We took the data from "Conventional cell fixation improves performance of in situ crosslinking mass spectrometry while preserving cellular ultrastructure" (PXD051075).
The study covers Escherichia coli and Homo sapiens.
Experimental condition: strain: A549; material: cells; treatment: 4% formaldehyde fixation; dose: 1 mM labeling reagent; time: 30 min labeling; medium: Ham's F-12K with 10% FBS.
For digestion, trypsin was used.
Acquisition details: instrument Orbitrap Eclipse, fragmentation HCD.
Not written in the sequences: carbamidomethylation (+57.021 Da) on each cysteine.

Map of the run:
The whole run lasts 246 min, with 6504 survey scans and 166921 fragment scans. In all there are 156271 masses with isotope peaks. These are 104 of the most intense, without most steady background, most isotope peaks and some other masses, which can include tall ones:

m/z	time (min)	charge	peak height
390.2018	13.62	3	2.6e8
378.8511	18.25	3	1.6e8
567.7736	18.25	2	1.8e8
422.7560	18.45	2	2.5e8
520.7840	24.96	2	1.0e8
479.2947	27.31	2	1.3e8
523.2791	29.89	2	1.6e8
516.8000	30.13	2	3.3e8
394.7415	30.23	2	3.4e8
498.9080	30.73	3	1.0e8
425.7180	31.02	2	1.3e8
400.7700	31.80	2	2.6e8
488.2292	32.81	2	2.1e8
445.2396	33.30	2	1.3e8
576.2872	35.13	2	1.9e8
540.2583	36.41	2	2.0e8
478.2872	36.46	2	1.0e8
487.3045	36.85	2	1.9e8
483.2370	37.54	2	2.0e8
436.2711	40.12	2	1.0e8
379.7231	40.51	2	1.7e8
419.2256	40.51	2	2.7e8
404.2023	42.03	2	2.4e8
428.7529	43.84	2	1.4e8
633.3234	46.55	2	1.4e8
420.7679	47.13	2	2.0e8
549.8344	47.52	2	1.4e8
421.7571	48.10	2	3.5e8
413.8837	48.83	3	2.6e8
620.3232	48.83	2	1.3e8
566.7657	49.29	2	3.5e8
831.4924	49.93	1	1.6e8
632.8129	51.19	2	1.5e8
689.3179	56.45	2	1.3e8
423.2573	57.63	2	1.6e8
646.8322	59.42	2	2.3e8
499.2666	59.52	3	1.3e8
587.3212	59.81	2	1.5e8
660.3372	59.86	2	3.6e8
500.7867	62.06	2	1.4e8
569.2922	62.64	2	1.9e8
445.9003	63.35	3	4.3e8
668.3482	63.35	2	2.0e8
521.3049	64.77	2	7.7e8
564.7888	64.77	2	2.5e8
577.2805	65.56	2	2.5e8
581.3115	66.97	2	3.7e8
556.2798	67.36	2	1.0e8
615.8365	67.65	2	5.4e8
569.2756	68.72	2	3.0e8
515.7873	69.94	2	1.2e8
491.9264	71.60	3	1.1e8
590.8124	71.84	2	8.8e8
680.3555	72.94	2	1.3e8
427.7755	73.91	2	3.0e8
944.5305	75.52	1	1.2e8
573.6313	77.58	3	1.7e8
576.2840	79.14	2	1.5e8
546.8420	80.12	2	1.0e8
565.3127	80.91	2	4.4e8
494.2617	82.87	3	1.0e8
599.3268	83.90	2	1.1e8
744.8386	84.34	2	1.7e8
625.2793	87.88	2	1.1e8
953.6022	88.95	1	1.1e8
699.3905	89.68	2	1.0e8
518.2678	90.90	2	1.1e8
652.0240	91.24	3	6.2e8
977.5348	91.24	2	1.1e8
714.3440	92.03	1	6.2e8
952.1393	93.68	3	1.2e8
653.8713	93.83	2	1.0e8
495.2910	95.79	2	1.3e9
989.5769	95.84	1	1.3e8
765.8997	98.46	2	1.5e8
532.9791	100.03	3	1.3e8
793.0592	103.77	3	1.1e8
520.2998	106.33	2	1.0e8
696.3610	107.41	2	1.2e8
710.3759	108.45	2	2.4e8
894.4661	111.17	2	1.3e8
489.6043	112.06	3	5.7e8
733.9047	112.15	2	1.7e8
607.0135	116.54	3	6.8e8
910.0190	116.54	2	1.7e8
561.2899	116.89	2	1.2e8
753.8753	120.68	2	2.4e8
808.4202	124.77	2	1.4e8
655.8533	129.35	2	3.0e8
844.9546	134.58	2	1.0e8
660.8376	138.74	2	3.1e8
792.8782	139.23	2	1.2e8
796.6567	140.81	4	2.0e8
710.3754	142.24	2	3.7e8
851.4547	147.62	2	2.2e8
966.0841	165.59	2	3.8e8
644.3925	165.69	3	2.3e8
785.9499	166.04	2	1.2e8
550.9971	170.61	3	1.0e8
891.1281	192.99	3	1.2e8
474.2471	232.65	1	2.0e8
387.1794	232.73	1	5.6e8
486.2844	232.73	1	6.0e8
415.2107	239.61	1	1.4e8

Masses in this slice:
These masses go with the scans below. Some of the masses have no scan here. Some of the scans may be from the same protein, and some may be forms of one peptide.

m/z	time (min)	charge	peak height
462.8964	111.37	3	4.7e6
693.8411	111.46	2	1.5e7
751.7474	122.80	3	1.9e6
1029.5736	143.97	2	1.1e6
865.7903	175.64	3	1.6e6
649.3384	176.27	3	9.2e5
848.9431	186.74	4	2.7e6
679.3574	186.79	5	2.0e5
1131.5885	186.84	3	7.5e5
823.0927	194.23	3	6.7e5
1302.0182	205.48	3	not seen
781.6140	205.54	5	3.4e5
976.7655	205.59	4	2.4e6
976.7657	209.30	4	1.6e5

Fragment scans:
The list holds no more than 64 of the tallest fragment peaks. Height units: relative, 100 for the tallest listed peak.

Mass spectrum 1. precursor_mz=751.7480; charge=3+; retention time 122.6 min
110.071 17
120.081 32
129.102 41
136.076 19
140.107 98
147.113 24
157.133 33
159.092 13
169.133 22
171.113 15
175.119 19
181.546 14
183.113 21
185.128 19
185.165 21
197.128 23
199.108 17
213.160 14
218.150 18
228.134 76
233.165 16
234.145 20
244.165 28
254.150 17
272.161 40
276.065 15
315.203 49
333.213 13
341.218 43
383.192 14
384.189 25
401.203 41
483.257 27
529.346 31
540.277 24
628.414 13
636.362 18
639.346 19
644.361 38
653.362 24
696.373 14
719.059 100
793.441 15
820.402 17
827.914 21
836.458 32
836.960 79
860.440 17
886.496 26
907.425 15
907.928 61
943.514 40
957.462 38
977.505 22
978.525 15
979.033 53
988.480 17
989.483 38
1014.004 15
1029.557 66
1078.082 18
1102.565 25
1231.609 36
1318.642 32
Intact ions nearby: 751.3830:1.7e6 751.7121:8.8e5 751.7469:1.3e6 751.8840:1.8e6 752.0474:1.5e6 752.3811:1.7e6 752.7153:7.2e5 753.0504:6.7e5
Proposed peptides:
  VPTANVSVVDLTCRLEK(prop)PAK [0.35]
  anything else [0.65]
Annotation:
mz,ion
129.102,y_1-H2O
147.113,y_1
169.133,a_2
197.128,b_2
218.150,y_2
315.203,y_3
483.257,b_5
636.362,y_10++
836.458,y_14++
978.525,y_17++

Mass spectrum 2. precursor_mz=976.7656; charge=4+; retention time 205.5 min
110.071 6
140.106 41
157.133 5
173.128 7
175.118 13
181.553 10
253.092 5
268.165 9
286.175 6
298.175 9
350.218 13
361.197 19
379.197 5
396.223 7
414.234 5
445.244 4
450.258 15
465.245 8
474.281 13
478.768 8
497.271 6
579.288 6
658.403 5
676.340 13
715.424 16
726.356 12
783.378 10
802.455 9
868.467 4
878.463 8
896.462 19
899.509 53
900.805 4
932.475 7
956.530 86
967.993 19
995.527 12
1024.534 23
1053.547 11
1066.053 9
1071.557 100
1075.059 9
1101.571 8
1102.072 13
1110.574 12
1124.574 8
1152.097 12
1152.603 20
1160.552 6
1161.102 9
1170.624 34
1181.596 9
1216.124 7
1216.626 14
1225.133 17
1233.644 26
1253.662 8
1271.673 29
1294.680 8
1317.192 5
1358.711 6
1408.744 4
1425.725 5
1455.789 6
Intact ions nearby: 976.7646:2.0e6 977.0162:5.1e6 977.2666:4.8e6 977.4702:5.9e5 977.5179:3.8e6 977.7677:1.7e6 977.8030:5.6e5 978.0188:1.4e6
Proposed peptides:
  VIHDNFGIVEGLMTTVHAITATQK(prop)TVDGPSGK(prop)LWR [0.90]
Annotation:
mz,ion
110.071,H immonium
175.118,y_1
253.092,int HD
268.165,int K(prop)T-H2O
286.175,int K(prop)T
350.218,b_3
361.197,y_2
396.223,int TQK(prop)-H2O
414.234,int TQK(prop)
450.258,y_7++
465.245,b_4
474.281,y_3
478.768,y_8++
579.288,b_5
658.403,y_4
715.424,y_5
726.356,b_6
783.378,b_7
802.455,y_6
868.467,a_8
896.462,b_8
899.509,y_7
932.475,b_17++
956.530,y_8
967.993,b_18++
995.527,b_9
1024.534,b_19++
1053.547,y_9-H2O
1066.053,b_20-H2O++
1071.557,y_9
1075.059,b_20++
1101.571,b_21-H2O++
1102.072,b_21-NH3++
1110.574,b_21++
1124.574,b_10
1152.097,b_22-H2O++
1152.603,b_22-H2O++ isotope
1161.102,b_22++
1170.624,y_10
1181.596,b_11
1216.124,b_23-H2O++
1216.626,b_23-NH3++
1225.133,b_23++
1253.662,y_11-H2O
1271.673,y_11
1294.680,b_12
1317.192,b_24++
1358.711,b_25-H2O++
1408.744,b_26-NH3++
1425.725,b_13
1455.789,y_12

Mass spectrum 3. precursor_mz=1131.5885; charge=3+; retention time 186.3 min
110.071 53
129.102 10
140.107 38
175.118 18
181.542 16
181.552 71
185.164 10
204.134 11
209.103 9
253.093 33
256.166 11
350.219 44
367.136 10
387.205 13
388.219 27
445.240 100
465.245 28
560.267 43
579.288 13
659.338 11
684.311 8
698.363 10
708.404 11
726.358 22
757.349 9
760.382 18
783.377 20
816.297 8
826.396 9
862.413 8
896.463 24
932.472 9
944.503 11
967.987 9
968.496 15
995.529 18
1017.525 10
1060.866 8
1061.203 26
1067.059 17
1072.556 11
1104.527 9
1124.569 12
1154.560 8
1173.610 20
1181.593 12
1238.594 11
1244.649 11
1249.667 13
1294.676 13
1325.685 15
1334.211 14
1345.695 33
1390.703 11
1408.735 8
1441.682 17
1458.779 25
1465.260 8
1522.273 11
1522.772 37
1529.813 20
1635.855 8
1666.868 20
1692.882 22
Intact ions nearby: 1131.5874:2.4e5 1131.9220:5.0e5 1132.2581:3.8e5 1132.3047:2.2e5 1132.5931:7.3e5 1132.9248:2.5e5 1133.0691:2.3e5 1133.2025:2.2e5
Relative to scan 2, the neutral mass is about 511.29 Da lighter. Shared peaks include scan 2's b_7, b_8, b_9, b_10, b_11, b_12, b_17++ and b_18++. Moved by the same mass: that scan's y_5 to 204.134 (y_2 here), y_7 to 388.219 (y_4 here), y_8 to 445.240 (y_5 here), y_9 to 560.267 (y_6 here), y_10 to 659.338 (y_7 here).
Proposed peptides:
  VIHDNFGIVEGLMTTVHAITATQK(prop)TVDGPSGK [0.90]
Annotation:
mz,ion
110.071,H immonium
129.102,y_1-H2O
185.164,a_2
204.134,y_2
209.103,int HA
253.093,int HD
350.219,b_3
367.136,int HDN
388.219,y_4
445.240,y_5
465.245,b_4
560.267,y_6
579.288,b_5
659.338,y_7
698.363,a_6
726.358,b_6
760.382,y_8
783.377,b_7
896.463,b_8
932.472,b_17++
944.503,y_9
967.987,b_18++
968.496,b_18++ isotope
995.529,b_9
1060.866,y_30+++
1061.203,y_30+++ isotope
1072.556,y_10
1124.569,b_10
1173.610,y_11
1181.593,b_11
1244.649,y_12
1294.676,b_12
1325.685,y_26-NH3++
1334.211,y_26++
1345.695,y_13
1408.735,b_26-NH3++
1458.779,y_14
1522.273,y_29++
1522.772,y_29++ isotope
1529.813,y_15
1666.868,y_16

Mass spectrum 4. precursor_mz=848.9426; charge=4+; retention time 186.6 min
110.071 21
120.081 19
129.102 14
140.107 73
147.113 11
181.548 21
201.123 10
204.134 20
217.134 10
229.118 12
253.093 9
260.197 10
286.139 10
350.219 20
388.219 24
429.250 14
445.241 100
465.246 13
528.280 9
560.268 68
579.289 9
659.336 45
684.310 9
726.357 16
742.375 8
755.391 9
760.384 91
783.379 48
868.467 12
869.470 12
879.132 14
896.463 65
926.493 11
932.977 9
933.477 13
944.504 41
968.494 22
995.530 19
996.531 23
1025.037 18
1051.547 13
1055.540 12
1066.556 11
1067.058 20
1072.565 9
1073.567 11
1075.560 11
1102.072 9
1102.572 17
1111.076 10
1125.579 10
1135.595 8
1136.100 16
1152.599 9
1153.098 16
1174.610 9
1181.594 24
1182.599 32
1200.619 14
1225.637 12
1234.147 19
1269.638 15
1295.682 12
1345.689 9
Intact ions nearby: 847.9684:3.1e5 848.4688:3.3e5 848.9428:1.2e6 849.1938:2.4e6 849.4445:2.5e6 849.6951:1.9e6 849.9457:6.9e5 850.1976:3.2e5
Same neutral mass as scan 3, at another charge and at about the same time. Shared peaks include scan 3's y_4, y_5, y_6, y_7, y_8, y_9, y_10 and y_13.
Proposed peptides:
  VIHDNFGIVEGLMTTVHAITATQK(prop)TVDGPSGK [0.90]
Annotation:
mz,ion
110.071,H immonium
120.081,F immonium
129.102,y_1-H2O
147.113,y_1
201.123,int TV
204.134,y_2
229.118,int VE
253.093,int HD
286.139,int VEG
350.219,b_3
388.219,y_4
445.241,y_5
465.246,b_4
560.268,y_6
579.289,b_5
659.336,y_7
726.357,b_6
742.375,y_8-H2O
760.384,y_8
783.379,b_7
868.467,a_8
869.470,a_8 isotope
896.463,b_8
926.493,y_9-H2O
944.504,y_9
995.530,b_9
996.531,b_9 isotope
1055.540,y_10-NH3
1066.556,b_20-NH3++
1067.058,b_20-NH3++ isotope
1072.565,y_10
1073.567,y_10 isotope
1102.072,b_21-NH3++
1102.572,b_21-NH3++ isotope
1152.599,b_22-NH3++
1153.098,b_22-NH3++ isotope
1181.594,b_11
1182.599,b_11 isotope
1345.689,y_13

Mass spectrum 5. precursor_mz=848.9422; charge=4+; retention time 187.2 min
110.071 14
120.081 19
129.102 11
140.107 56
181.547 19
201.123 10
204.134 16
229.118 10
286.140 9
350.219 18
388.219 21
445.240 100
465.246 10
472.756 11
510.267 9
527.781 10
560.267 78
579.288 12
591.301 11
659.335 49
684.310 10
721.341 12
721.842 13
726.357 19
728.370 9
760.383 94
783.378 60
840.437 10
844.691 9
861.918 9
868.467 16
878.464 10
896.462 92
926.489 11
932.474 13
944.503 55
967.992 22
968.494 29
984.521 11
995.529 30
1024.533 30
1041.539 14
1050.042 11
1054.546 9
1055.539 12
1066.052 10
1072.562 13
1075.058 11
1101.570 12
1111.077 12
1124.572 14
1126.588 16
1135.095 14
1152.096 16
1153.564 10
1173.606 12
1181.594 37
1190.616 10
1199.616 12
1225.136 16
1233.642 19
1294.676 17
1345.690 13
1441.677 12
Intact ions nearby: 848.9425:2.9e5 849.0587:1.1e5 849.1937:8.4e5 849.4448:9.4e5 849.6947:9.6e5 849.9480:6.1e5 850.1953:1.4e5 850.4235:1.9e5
The same precursor as scan 4. The peaks in common include scan 4's y_4, y_5, y_6, y_7, y_8, y_9, y_10 and y_13.
Proposed peptides:
  VIHDNFGIVEGLMTTVHAITATQK(prop)TVDGPSGK [0.90]
Annotation:
mz,ion
110.071,H immonium
120.081,F immonium
129.102,y_1-H2O
201.123,int TV
204.134,y_2
229.118,int VE
286.140,int VEG
350.219,b_3
388.219,y_4
445.240,y_5
465.246,b_4
472.756,y_9++
527.781,y_10-H2O++
560.267,y_6
579.288,b_5
591.301,b_11++
659.335,y_7
726.357,b_6
760.383,y_8
783.378,b_7
844.691,p-NH3++++
868.467,a_8
878.464,b_24+++
896.462,b_8
926.489,y_9-H2O
932.474,b_17++
944.503,y_9
967.992,b_18++
968.494,b_18++ isotope
984.521,y_19++
995.529,b_9
1024.533,b_19++
1041.539,y_20-NH3++
1050.042,y_20++
1054.546,y_10-H2O
1055.539,y_10-NH3
1066.052,b_20-H2O++
1072.562,y_10
1075.058,b_20++
1101.570,b_21-H2O++
1124.572,b_10
1126.588,y_22-NH3++
1135.095,y_22++
1152.096,b_22-H2O++
1173.606,y_11
1181.594,b_11
1190.616,y_23-H2O++
1199.616,y_23++
1225.136,b_23++
1294.676,b_12
1345.690,y_13

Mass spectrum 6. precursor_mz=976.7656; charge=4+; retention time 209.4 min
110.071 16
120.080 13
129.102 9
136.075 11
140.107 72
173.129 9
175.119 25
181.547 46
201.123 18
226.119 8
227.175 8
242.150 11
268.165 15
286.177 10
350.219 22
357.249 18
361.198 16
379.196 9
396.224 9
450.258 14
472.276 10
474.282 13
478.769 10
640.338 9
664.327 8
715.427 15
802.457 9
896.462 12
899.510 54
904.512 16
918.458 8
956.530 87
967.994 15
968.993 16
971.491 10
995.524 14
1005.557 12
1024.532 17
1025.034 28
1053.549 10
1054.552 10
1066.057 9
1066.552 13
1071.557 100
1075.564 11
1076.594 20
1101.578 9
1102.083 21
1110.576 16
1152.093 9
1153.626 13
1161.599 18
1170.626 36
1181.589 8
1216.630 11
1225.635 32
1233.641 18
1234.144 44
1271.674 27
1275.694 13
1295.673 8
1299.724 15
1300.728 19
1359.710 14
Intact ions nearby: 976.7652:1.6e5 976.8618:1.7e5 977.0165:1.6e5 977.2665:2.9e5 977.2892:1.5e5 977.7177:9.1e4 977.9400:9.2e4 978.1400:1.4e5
The same precursor as scan 2, but 4 min later. The peaks in common include that scan's y_6, y_7, y_7++, y_8, y_8++, y_9, y_10 and y_11.
Proposed peptides:
  VIHDNFGIVEGLMTTVHAITATQK(prop)TVDGPSGK(prop)LWR [0.90]
Annotation:
mz,ion
110.071,H immonium
120.080,F immonium
173.129,int TV-CO
175.119,y_1
201.123,int TV
242.150,int GK(prop)
268.165,int K(prop)T-H2O
286.177,int K(prop)T
350.219,b_3
361.198,y_2
450.258,y_7++
474.282,y_3
478.769,y_8++
715.427,y_5
802.457,y_6
896.462,b_8
899.510,y_7
956.530,y_8
967.994,b_18++
995.524,b_9
1024.532,b_19++
1025.034,b_19++ isotope
1053.549,y_9-H2O
1054.552,y_9-H2O isotope
1066.057,b_20-H2O++
1066.552,b_20-NH3++
1071.557,y_9
1101.578,b_21-H2O++
1102.083,b_21-H2O++ isotope
1110.576,b_21++
1152.093,b_22-H2O++
1170.626,y_10
1181.589,b_11
1271.674,y_11

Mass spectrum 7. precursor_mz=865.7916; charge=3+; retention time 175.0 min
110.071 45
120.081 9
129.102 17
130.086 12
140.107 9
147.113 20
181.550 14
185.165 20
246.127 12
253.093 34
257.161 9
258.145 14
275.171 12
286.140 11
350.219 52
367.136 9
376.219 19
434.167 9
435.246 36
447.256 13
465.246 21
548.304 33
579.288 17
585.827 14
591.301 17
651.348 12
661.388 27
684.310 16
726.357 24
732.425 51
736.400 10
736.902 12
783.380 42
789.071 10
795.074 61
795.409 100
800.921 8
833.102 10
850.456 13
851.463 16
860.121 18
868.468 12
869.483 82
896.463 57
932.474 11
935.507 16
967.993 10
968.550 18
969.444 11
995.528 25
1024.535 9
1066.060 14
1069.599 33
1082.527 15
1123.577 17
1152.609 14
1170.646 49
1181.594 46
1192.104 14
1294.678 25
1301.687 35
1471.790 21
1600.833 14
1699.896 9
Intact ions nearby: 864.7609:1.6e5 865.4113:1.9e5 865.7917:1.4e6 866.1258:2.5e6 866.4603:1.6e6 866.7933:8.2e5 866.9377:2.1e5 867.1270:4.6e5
Against scan 5, the neutral mass is about 797.39 Da lighter. Recurring here: that scan's b_8, b_9, b_11, b_11++, b_12, b_17++, b_18++ and b_19++. Shifted by that mass, divided by the ion's charge: scan 5's y_9 to 147.113 (y_1 here), y_10 to 275.171 (y_2 here), y_11 to 376.219 (y_3 here), y_13 to 548.304 (y_5 here), y_19++ to 585.827 (y_11++ here).
Proposed peptides:
  VIHDNFGIVEGLMTTVHAITATQK [0.99]
Annotation:
mz,ion
110.071,H immonium
120.081,F immonium
129.102,y_1-H2O
130.086,y_1-NH3
147.113,y_1
185.165,a_2
253.093,int HD
257.161,y_2-H2O
258.145,y_2-NH3
275.171,y_2
286.140,int VEG
350.219,b_3
367.136,int HDN
376.219,y_3
434.167,int DNFG
435.246,y_8++
447.256,y_4
465.246,b_4
548.304,y_5
579.288,b_5
585.827,y_11++
591.301,b_11++
651.348,y_12++
661.388,y_6
726.357,b_6
732.425,y_7
736.400,y_14++
736.902,y_14++ isotope
783.380,b_7
795.074,y_22+++
795.409,y_22+++ isotope
800.921,y_15++
850.456,y_16++
860.121,p-NH3+++
868.468,a_8
869.483,y_8
896.463,b_8
932.474,b_17++
935.507,y_18++
967.993,b_18++
968.550,y_9
995.528,b_9
1024.535,b_19++
1066.060,y_20++
1069.599,y_10
1123.577,y_21++
1170.646,y_11
1181.594,b_11
1192.104,y_22++
1294.678,b_12
1301.687,y_12
1471.790,y_14
1600.833,y_15
1699.896,y_16

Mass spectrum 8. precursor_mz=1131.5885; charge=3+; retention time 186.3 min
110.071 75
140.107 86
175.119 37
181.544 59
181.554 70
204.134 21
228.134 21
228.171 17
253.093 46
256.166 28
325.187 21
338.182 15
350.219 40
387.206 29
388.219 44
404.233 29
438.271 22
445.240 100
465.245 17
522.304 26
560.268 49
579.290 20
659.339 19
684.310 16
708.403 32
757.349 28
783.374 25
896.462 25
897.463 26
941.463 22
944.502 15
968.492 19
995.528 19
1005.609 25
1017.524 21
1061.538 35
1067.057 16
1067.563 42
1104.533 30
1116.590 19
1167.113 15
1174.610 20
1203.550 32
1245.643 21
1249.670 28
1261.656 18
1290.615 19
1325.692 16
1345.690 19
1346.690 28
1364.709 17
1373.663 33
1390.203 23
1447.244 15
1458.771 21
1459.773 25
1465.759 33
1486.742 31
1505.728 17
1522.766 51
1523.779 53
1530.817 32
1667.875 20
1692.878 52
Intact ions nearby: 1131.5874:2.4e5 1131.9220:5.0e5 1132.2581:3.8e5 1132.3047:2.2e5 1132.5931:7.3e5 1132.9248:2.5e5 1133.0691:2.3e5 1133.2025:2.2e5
Proposed peptides:
  VIHDNFGIVEGLMTTVHAITATQK(prop)TVDGPSGK [0.25]
  anything else [0.75]
Annotation:
mz,ion
110.071,H immonium
204.134,y_2
338.182,int TVH
350.219,b_3
388.219,y_4
445.240,y_5
465.245,b_4
560.268,y_6
579.290,b_5
659.339,y_7
783.374,b_7
896.462,b_8
897.463,b_8 isotope
944.502,y_9
995.528,b_9
1325.692,y_26-NH3++
1345.690,y_13
1346.690,y_13 isotope
1458.771,y_14
1459.773,y_14 isotope
1465.759,b_27-H2O++

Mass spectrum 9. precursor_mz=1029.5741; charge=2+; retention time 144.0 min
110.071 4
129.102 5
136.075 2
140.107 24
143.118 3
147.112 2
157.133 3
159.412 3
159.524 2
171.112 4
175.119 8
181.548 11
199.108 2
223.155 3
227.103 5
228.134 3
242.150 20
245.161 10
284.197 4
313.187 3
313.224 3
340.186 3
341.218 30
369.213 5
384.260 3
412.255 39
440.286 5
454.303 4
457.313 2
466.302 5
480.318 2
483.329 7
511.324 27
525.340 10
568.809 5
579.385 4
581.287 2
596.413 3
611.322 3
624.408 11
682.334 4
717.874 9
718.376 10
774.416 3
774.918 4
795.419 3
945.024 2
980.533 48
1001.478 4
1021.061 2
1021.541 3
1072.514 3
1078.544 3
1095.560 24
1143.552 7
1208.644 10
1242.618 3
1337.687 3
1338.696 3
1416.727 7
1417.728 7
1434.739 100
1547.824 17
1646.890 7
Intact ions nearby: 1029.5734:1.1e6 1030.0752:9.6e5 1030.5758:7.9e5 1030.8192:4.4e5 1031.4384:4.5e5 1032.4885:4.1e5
Proposed peptides:
  AVGK(prop)VIPELN(deam)GKLTGMAFR [0.90]
Annotation:
mz,ion
143.118,a_2
171.112,b_2
175.119,y_1
199.108,int PE-CO
227.103,int PE
228.134,b_3
242.150,int GK(prop)
284.197,int K(prop)V
340.186,int IPE
341.218,int VGK(prop)
384.260,a_4
412.255,b_4
440.286,int VGK(prop)V
454.303,int GK(prop)VI
483.329,a_5
511.324,b_5
581.287,y_5
596.413,a_6
624.408,b_6
682.334,y_6
717.874,y_13++
718.376,y_13++ isotope
774.416,y_14++
774.918,y_14++ isotope
795.419,y_7
980.533,y_9
1021.061,p-NH3++
1078.544,y_10-NH3
1095.560,y_10
1208.644,y_11
1337.687,y_12
1338.696,y_12 isotope
1416.727,y_13-H2O
1417.728,y_13-H2O isotope
1434.739,y_13
1547.824,y_14
1646.890,y_15

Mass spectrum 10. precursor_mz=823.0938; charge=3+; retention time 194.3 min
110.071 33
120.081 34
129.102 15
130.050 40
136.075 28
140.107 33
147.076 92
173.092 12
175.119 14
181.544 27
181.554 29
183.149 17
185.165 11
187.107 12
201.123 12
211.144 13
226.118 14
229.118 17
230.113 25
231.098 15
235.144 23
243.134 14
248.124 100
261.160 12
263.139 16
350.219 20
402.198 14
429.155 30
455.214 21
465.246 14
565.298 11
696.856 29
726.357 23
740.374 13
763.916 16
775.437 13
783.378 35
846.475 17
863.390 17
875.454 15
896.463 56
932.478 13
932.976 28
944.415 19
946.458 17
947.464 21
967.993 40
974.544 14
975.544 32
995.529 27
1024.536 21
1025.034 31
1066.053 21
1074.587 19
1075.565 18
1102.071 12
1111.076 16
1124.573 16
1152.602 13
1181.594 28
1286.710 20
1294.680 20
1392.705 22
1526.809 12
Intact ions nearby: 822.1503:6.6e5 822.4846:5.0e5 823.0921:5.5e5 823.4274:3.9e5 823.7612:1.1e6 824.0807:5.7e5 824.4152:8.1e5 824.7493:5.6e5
Relative to scan 7, the neutral mass is about 128.09 Da lighter. The peaks in common include scan 7's b_7, b_8, b_9, b_11, b_12, b_17++, b_18++ and b_19++. Shifted by that mass: that scan's y_2 to 147.076 (y_1 here), y_3 to 248.124 (y_2 here).
Proposed peptides:
  VIHDNFGIVEGLMTTVHAITATQ [0.99]
Annotation:
mz,ion
110.071,H immonium
120.081,F immonium
130.050,y_1-NH3
147.076,y_1
173.092,int TA
185.165,a_2
201.123,int TV
229.118,int VE
230.113,y_2-H2O
231.098,y_2-NH3
248.124,y_2
350.219,b_3
402.198,y_4-H2O
465.246,b_4
726.357,b_6
783.378,b_7
896.463,b_8
932.478,b_17++
932.976,b_17++ isotope
967.993,b_18++
995.529,b_9
1024.536,b_19++
1025.034,b_19++ isotope
1066.053,b_20-H2O++
1102.071,b_21-NH3++
1124.573,b_10
1181.594,b_11
1294.680,b_12

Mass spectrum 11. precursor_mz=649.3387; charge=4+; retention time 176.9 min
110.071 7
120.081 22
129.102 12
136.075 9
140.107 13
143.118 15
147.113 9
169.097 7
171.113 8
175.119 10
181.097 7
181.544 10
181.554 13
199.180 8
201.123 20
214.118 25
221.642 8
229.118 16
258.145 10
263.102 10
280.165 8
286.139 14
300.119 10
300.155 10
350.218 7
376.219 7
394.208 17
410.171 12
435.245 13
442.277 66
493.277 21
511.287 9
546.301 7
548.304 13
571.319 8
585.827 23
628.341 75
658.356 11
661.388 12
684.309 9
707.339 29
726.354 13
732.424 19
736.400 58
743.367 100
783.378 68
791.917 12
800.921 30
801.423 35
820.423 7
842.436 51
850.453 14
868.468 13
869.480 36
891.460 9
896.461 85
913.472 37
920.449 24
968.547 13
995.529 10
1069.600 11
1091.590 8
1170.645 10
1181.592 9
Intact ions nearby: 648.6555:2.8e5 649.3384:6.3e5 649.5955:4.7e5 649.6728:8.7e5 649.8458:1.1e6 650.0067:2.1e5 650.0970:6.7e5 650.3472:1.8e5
Proposed peptides: none found

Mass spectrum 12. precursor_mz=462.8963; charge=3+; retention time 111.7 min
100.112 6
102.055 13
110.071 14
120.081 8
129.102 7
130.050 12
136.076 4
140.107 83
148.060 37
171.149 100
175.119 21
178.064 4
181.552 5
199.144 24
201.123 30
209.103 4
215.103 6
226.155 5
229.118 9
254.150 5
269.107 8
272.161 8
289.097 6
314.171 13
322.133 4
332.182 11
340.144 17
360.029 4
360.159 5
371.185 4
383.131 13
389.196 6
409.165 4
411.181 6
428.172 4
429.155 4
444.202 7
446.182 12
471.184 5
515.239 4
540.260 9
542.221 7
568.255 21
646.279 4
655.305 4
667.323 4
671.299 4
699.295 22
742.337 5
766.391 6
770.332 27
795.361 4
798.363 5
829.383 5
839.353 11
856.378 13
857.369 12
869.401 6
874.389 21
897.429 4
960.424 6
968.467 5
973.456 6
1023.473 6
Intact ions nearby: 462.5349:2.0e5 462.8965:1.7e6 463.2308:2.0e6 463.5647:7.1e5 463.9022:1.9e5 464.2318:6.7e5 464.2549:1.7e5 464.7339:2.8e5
Proposed peptides:
  VVDLMAHMASK(prop)E [0.90]
Annotation:
mz,ion
102.055,E immonium
110.071,H immonium
130.050,y_1-H2O
148.060,y_1
171.149,a_2
199.144,b_2
314.171,b_3
332.182,y_2
340.144,int MAH
360.159,int DLM
411.181,int AHMA
471.184,int MAHM
766.391,b_7
829.383,y_7
897.429,b_8
960.424,y_8
968.467,b_9

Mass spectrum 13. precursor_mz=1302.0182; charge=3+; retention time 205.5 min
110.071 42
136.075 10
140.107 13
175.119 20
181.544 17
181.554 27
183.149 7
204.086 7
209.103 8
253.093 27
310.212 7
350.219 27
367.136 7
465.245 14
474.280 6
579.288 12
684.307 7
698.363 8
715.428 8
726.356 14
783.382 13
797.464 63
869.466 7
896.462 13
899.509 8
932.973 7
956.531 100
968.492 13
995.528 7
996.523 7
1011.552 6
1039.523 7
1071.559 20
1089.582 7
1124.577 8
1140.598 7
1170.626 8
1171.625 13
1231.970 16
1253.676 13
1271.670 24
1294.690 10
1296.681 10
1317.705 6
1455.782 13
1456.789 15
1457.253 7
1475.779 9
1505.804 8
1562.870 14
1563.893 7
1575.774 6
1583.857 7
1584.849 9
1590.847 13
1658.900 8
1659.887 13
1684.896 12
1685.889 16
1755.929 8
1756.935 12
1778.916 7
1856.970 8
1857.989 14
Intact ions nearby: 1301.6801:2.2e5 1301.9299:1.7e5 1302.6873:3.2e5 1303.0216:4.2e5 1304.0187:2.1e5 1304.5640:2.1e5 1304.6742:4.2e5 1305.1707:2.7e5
Same neutral mass as scan 2, at another charge and at about the same time. The peaks in common include scan 2's y_3, y_5, y_7, y_8, y_9, y_10, y_11 and y_12.
Proposed peptides:
  VIHDNFGIVEGLMTTVHAITATQK(prop)TVDGPSGK(prop)LWR [0.90]
Annotation:
mz,ion
110.071,H immonium
175.119,y_1
209.103,int HA
253.093,int HD
350.219,b_3
367.136,int HDN
465.245,b_4
474.280,y_3
579.288,b_5
698.363,a_6
715.428,y_5
726.356,b_6
783.382,b_7
869.466,y_15-H2O++
896.462,b_8
899.509,y_7
956.531,y_8
995.528,b_9
996.523,b_9 isotope
1071.559,y_9
1089.582,y_19++
1124.577,b_10
1170.626,y_10
1253.676,y_11-H2O
1271.670,y_11
1294.690,b_12
1296.681,y_23-H2O++
1455.782,y_12
1456.789,y_12 isotope
1583.857,y_13
1584.849,y_13 isotope
1684.896,y_14
1685.889,y_14 isotope
1755.929,y_15
1756.935,y_15 isotope
1856.970,y_16
1857.989,y_16 isotope

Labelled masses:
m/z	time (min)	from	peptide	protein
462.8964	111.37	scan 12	VVDLMAHMASK(prop)E	GAPDH
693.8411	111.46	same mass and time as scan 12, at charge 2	VVDLMAHMASK(prop)E	GAPDH
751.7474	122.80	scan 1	VPTANVSVVDLTCRLEK(prop)PAK (only a guess)	GAPDH, if the peptide is right
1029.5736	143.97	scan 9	AVGK(prop)VIPELN(deam)GKLTGMAFR	GAPDH (or a close relative)
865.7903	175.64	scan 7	VIHDNFGIVEGLMTTVHAITATQK	GAPDH
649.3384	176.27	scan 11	not assigned	-
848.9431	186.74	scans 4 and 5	VIHDNFGIVEGLMTTVHAITATQK(prop)TVDGPSGK	GAPDH
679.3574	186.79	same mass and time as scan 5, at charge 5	VIHDNFGIVEGLMTTVHAITATQK(prop)TVDGPSGK	GAPDH
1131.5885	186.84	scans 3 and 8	VIHDNFGIVEGLMTTVHAITATQK(prop)TVDGPSGK	GAPDH
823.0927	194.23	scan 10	VIHDNFGIVEGLMTTVHAITATQ	GAPDH
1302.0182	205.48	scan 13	VIHDNFGIVEGLMTTVHAITATQK(prop)TVDGPSGK(prop)LWR	GAPDH
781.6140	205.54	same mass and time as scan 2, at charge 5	VIHDNFGIVEGLMTTVHAITATQK(prop)TVDGPSGK(prop)LWR	GAPDH
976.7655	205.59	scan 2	VIHDNFGIVEGLMTTVHAITATQK(prop)TVDGPSGK(prop)LWR	GAPDH
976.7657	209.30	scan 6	VIHDNFGIVEGLMTTVHAITATQK(prop)TVDGPSGK(prop)LWR	GAPDH

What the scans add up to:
- Scans 2, 3, 4, 5, 6, 7, 9, 10, 12 and 13: 6 peptides of Glyceraldehyde-3-phosphate dehydrogenase (GAPDH, P04406). These scans cover residues 163-197, 216-234 and 324-335 of its 335 residues. 1 of the peptides could also come from a close relative. Scans 1 and 8 may belong here too.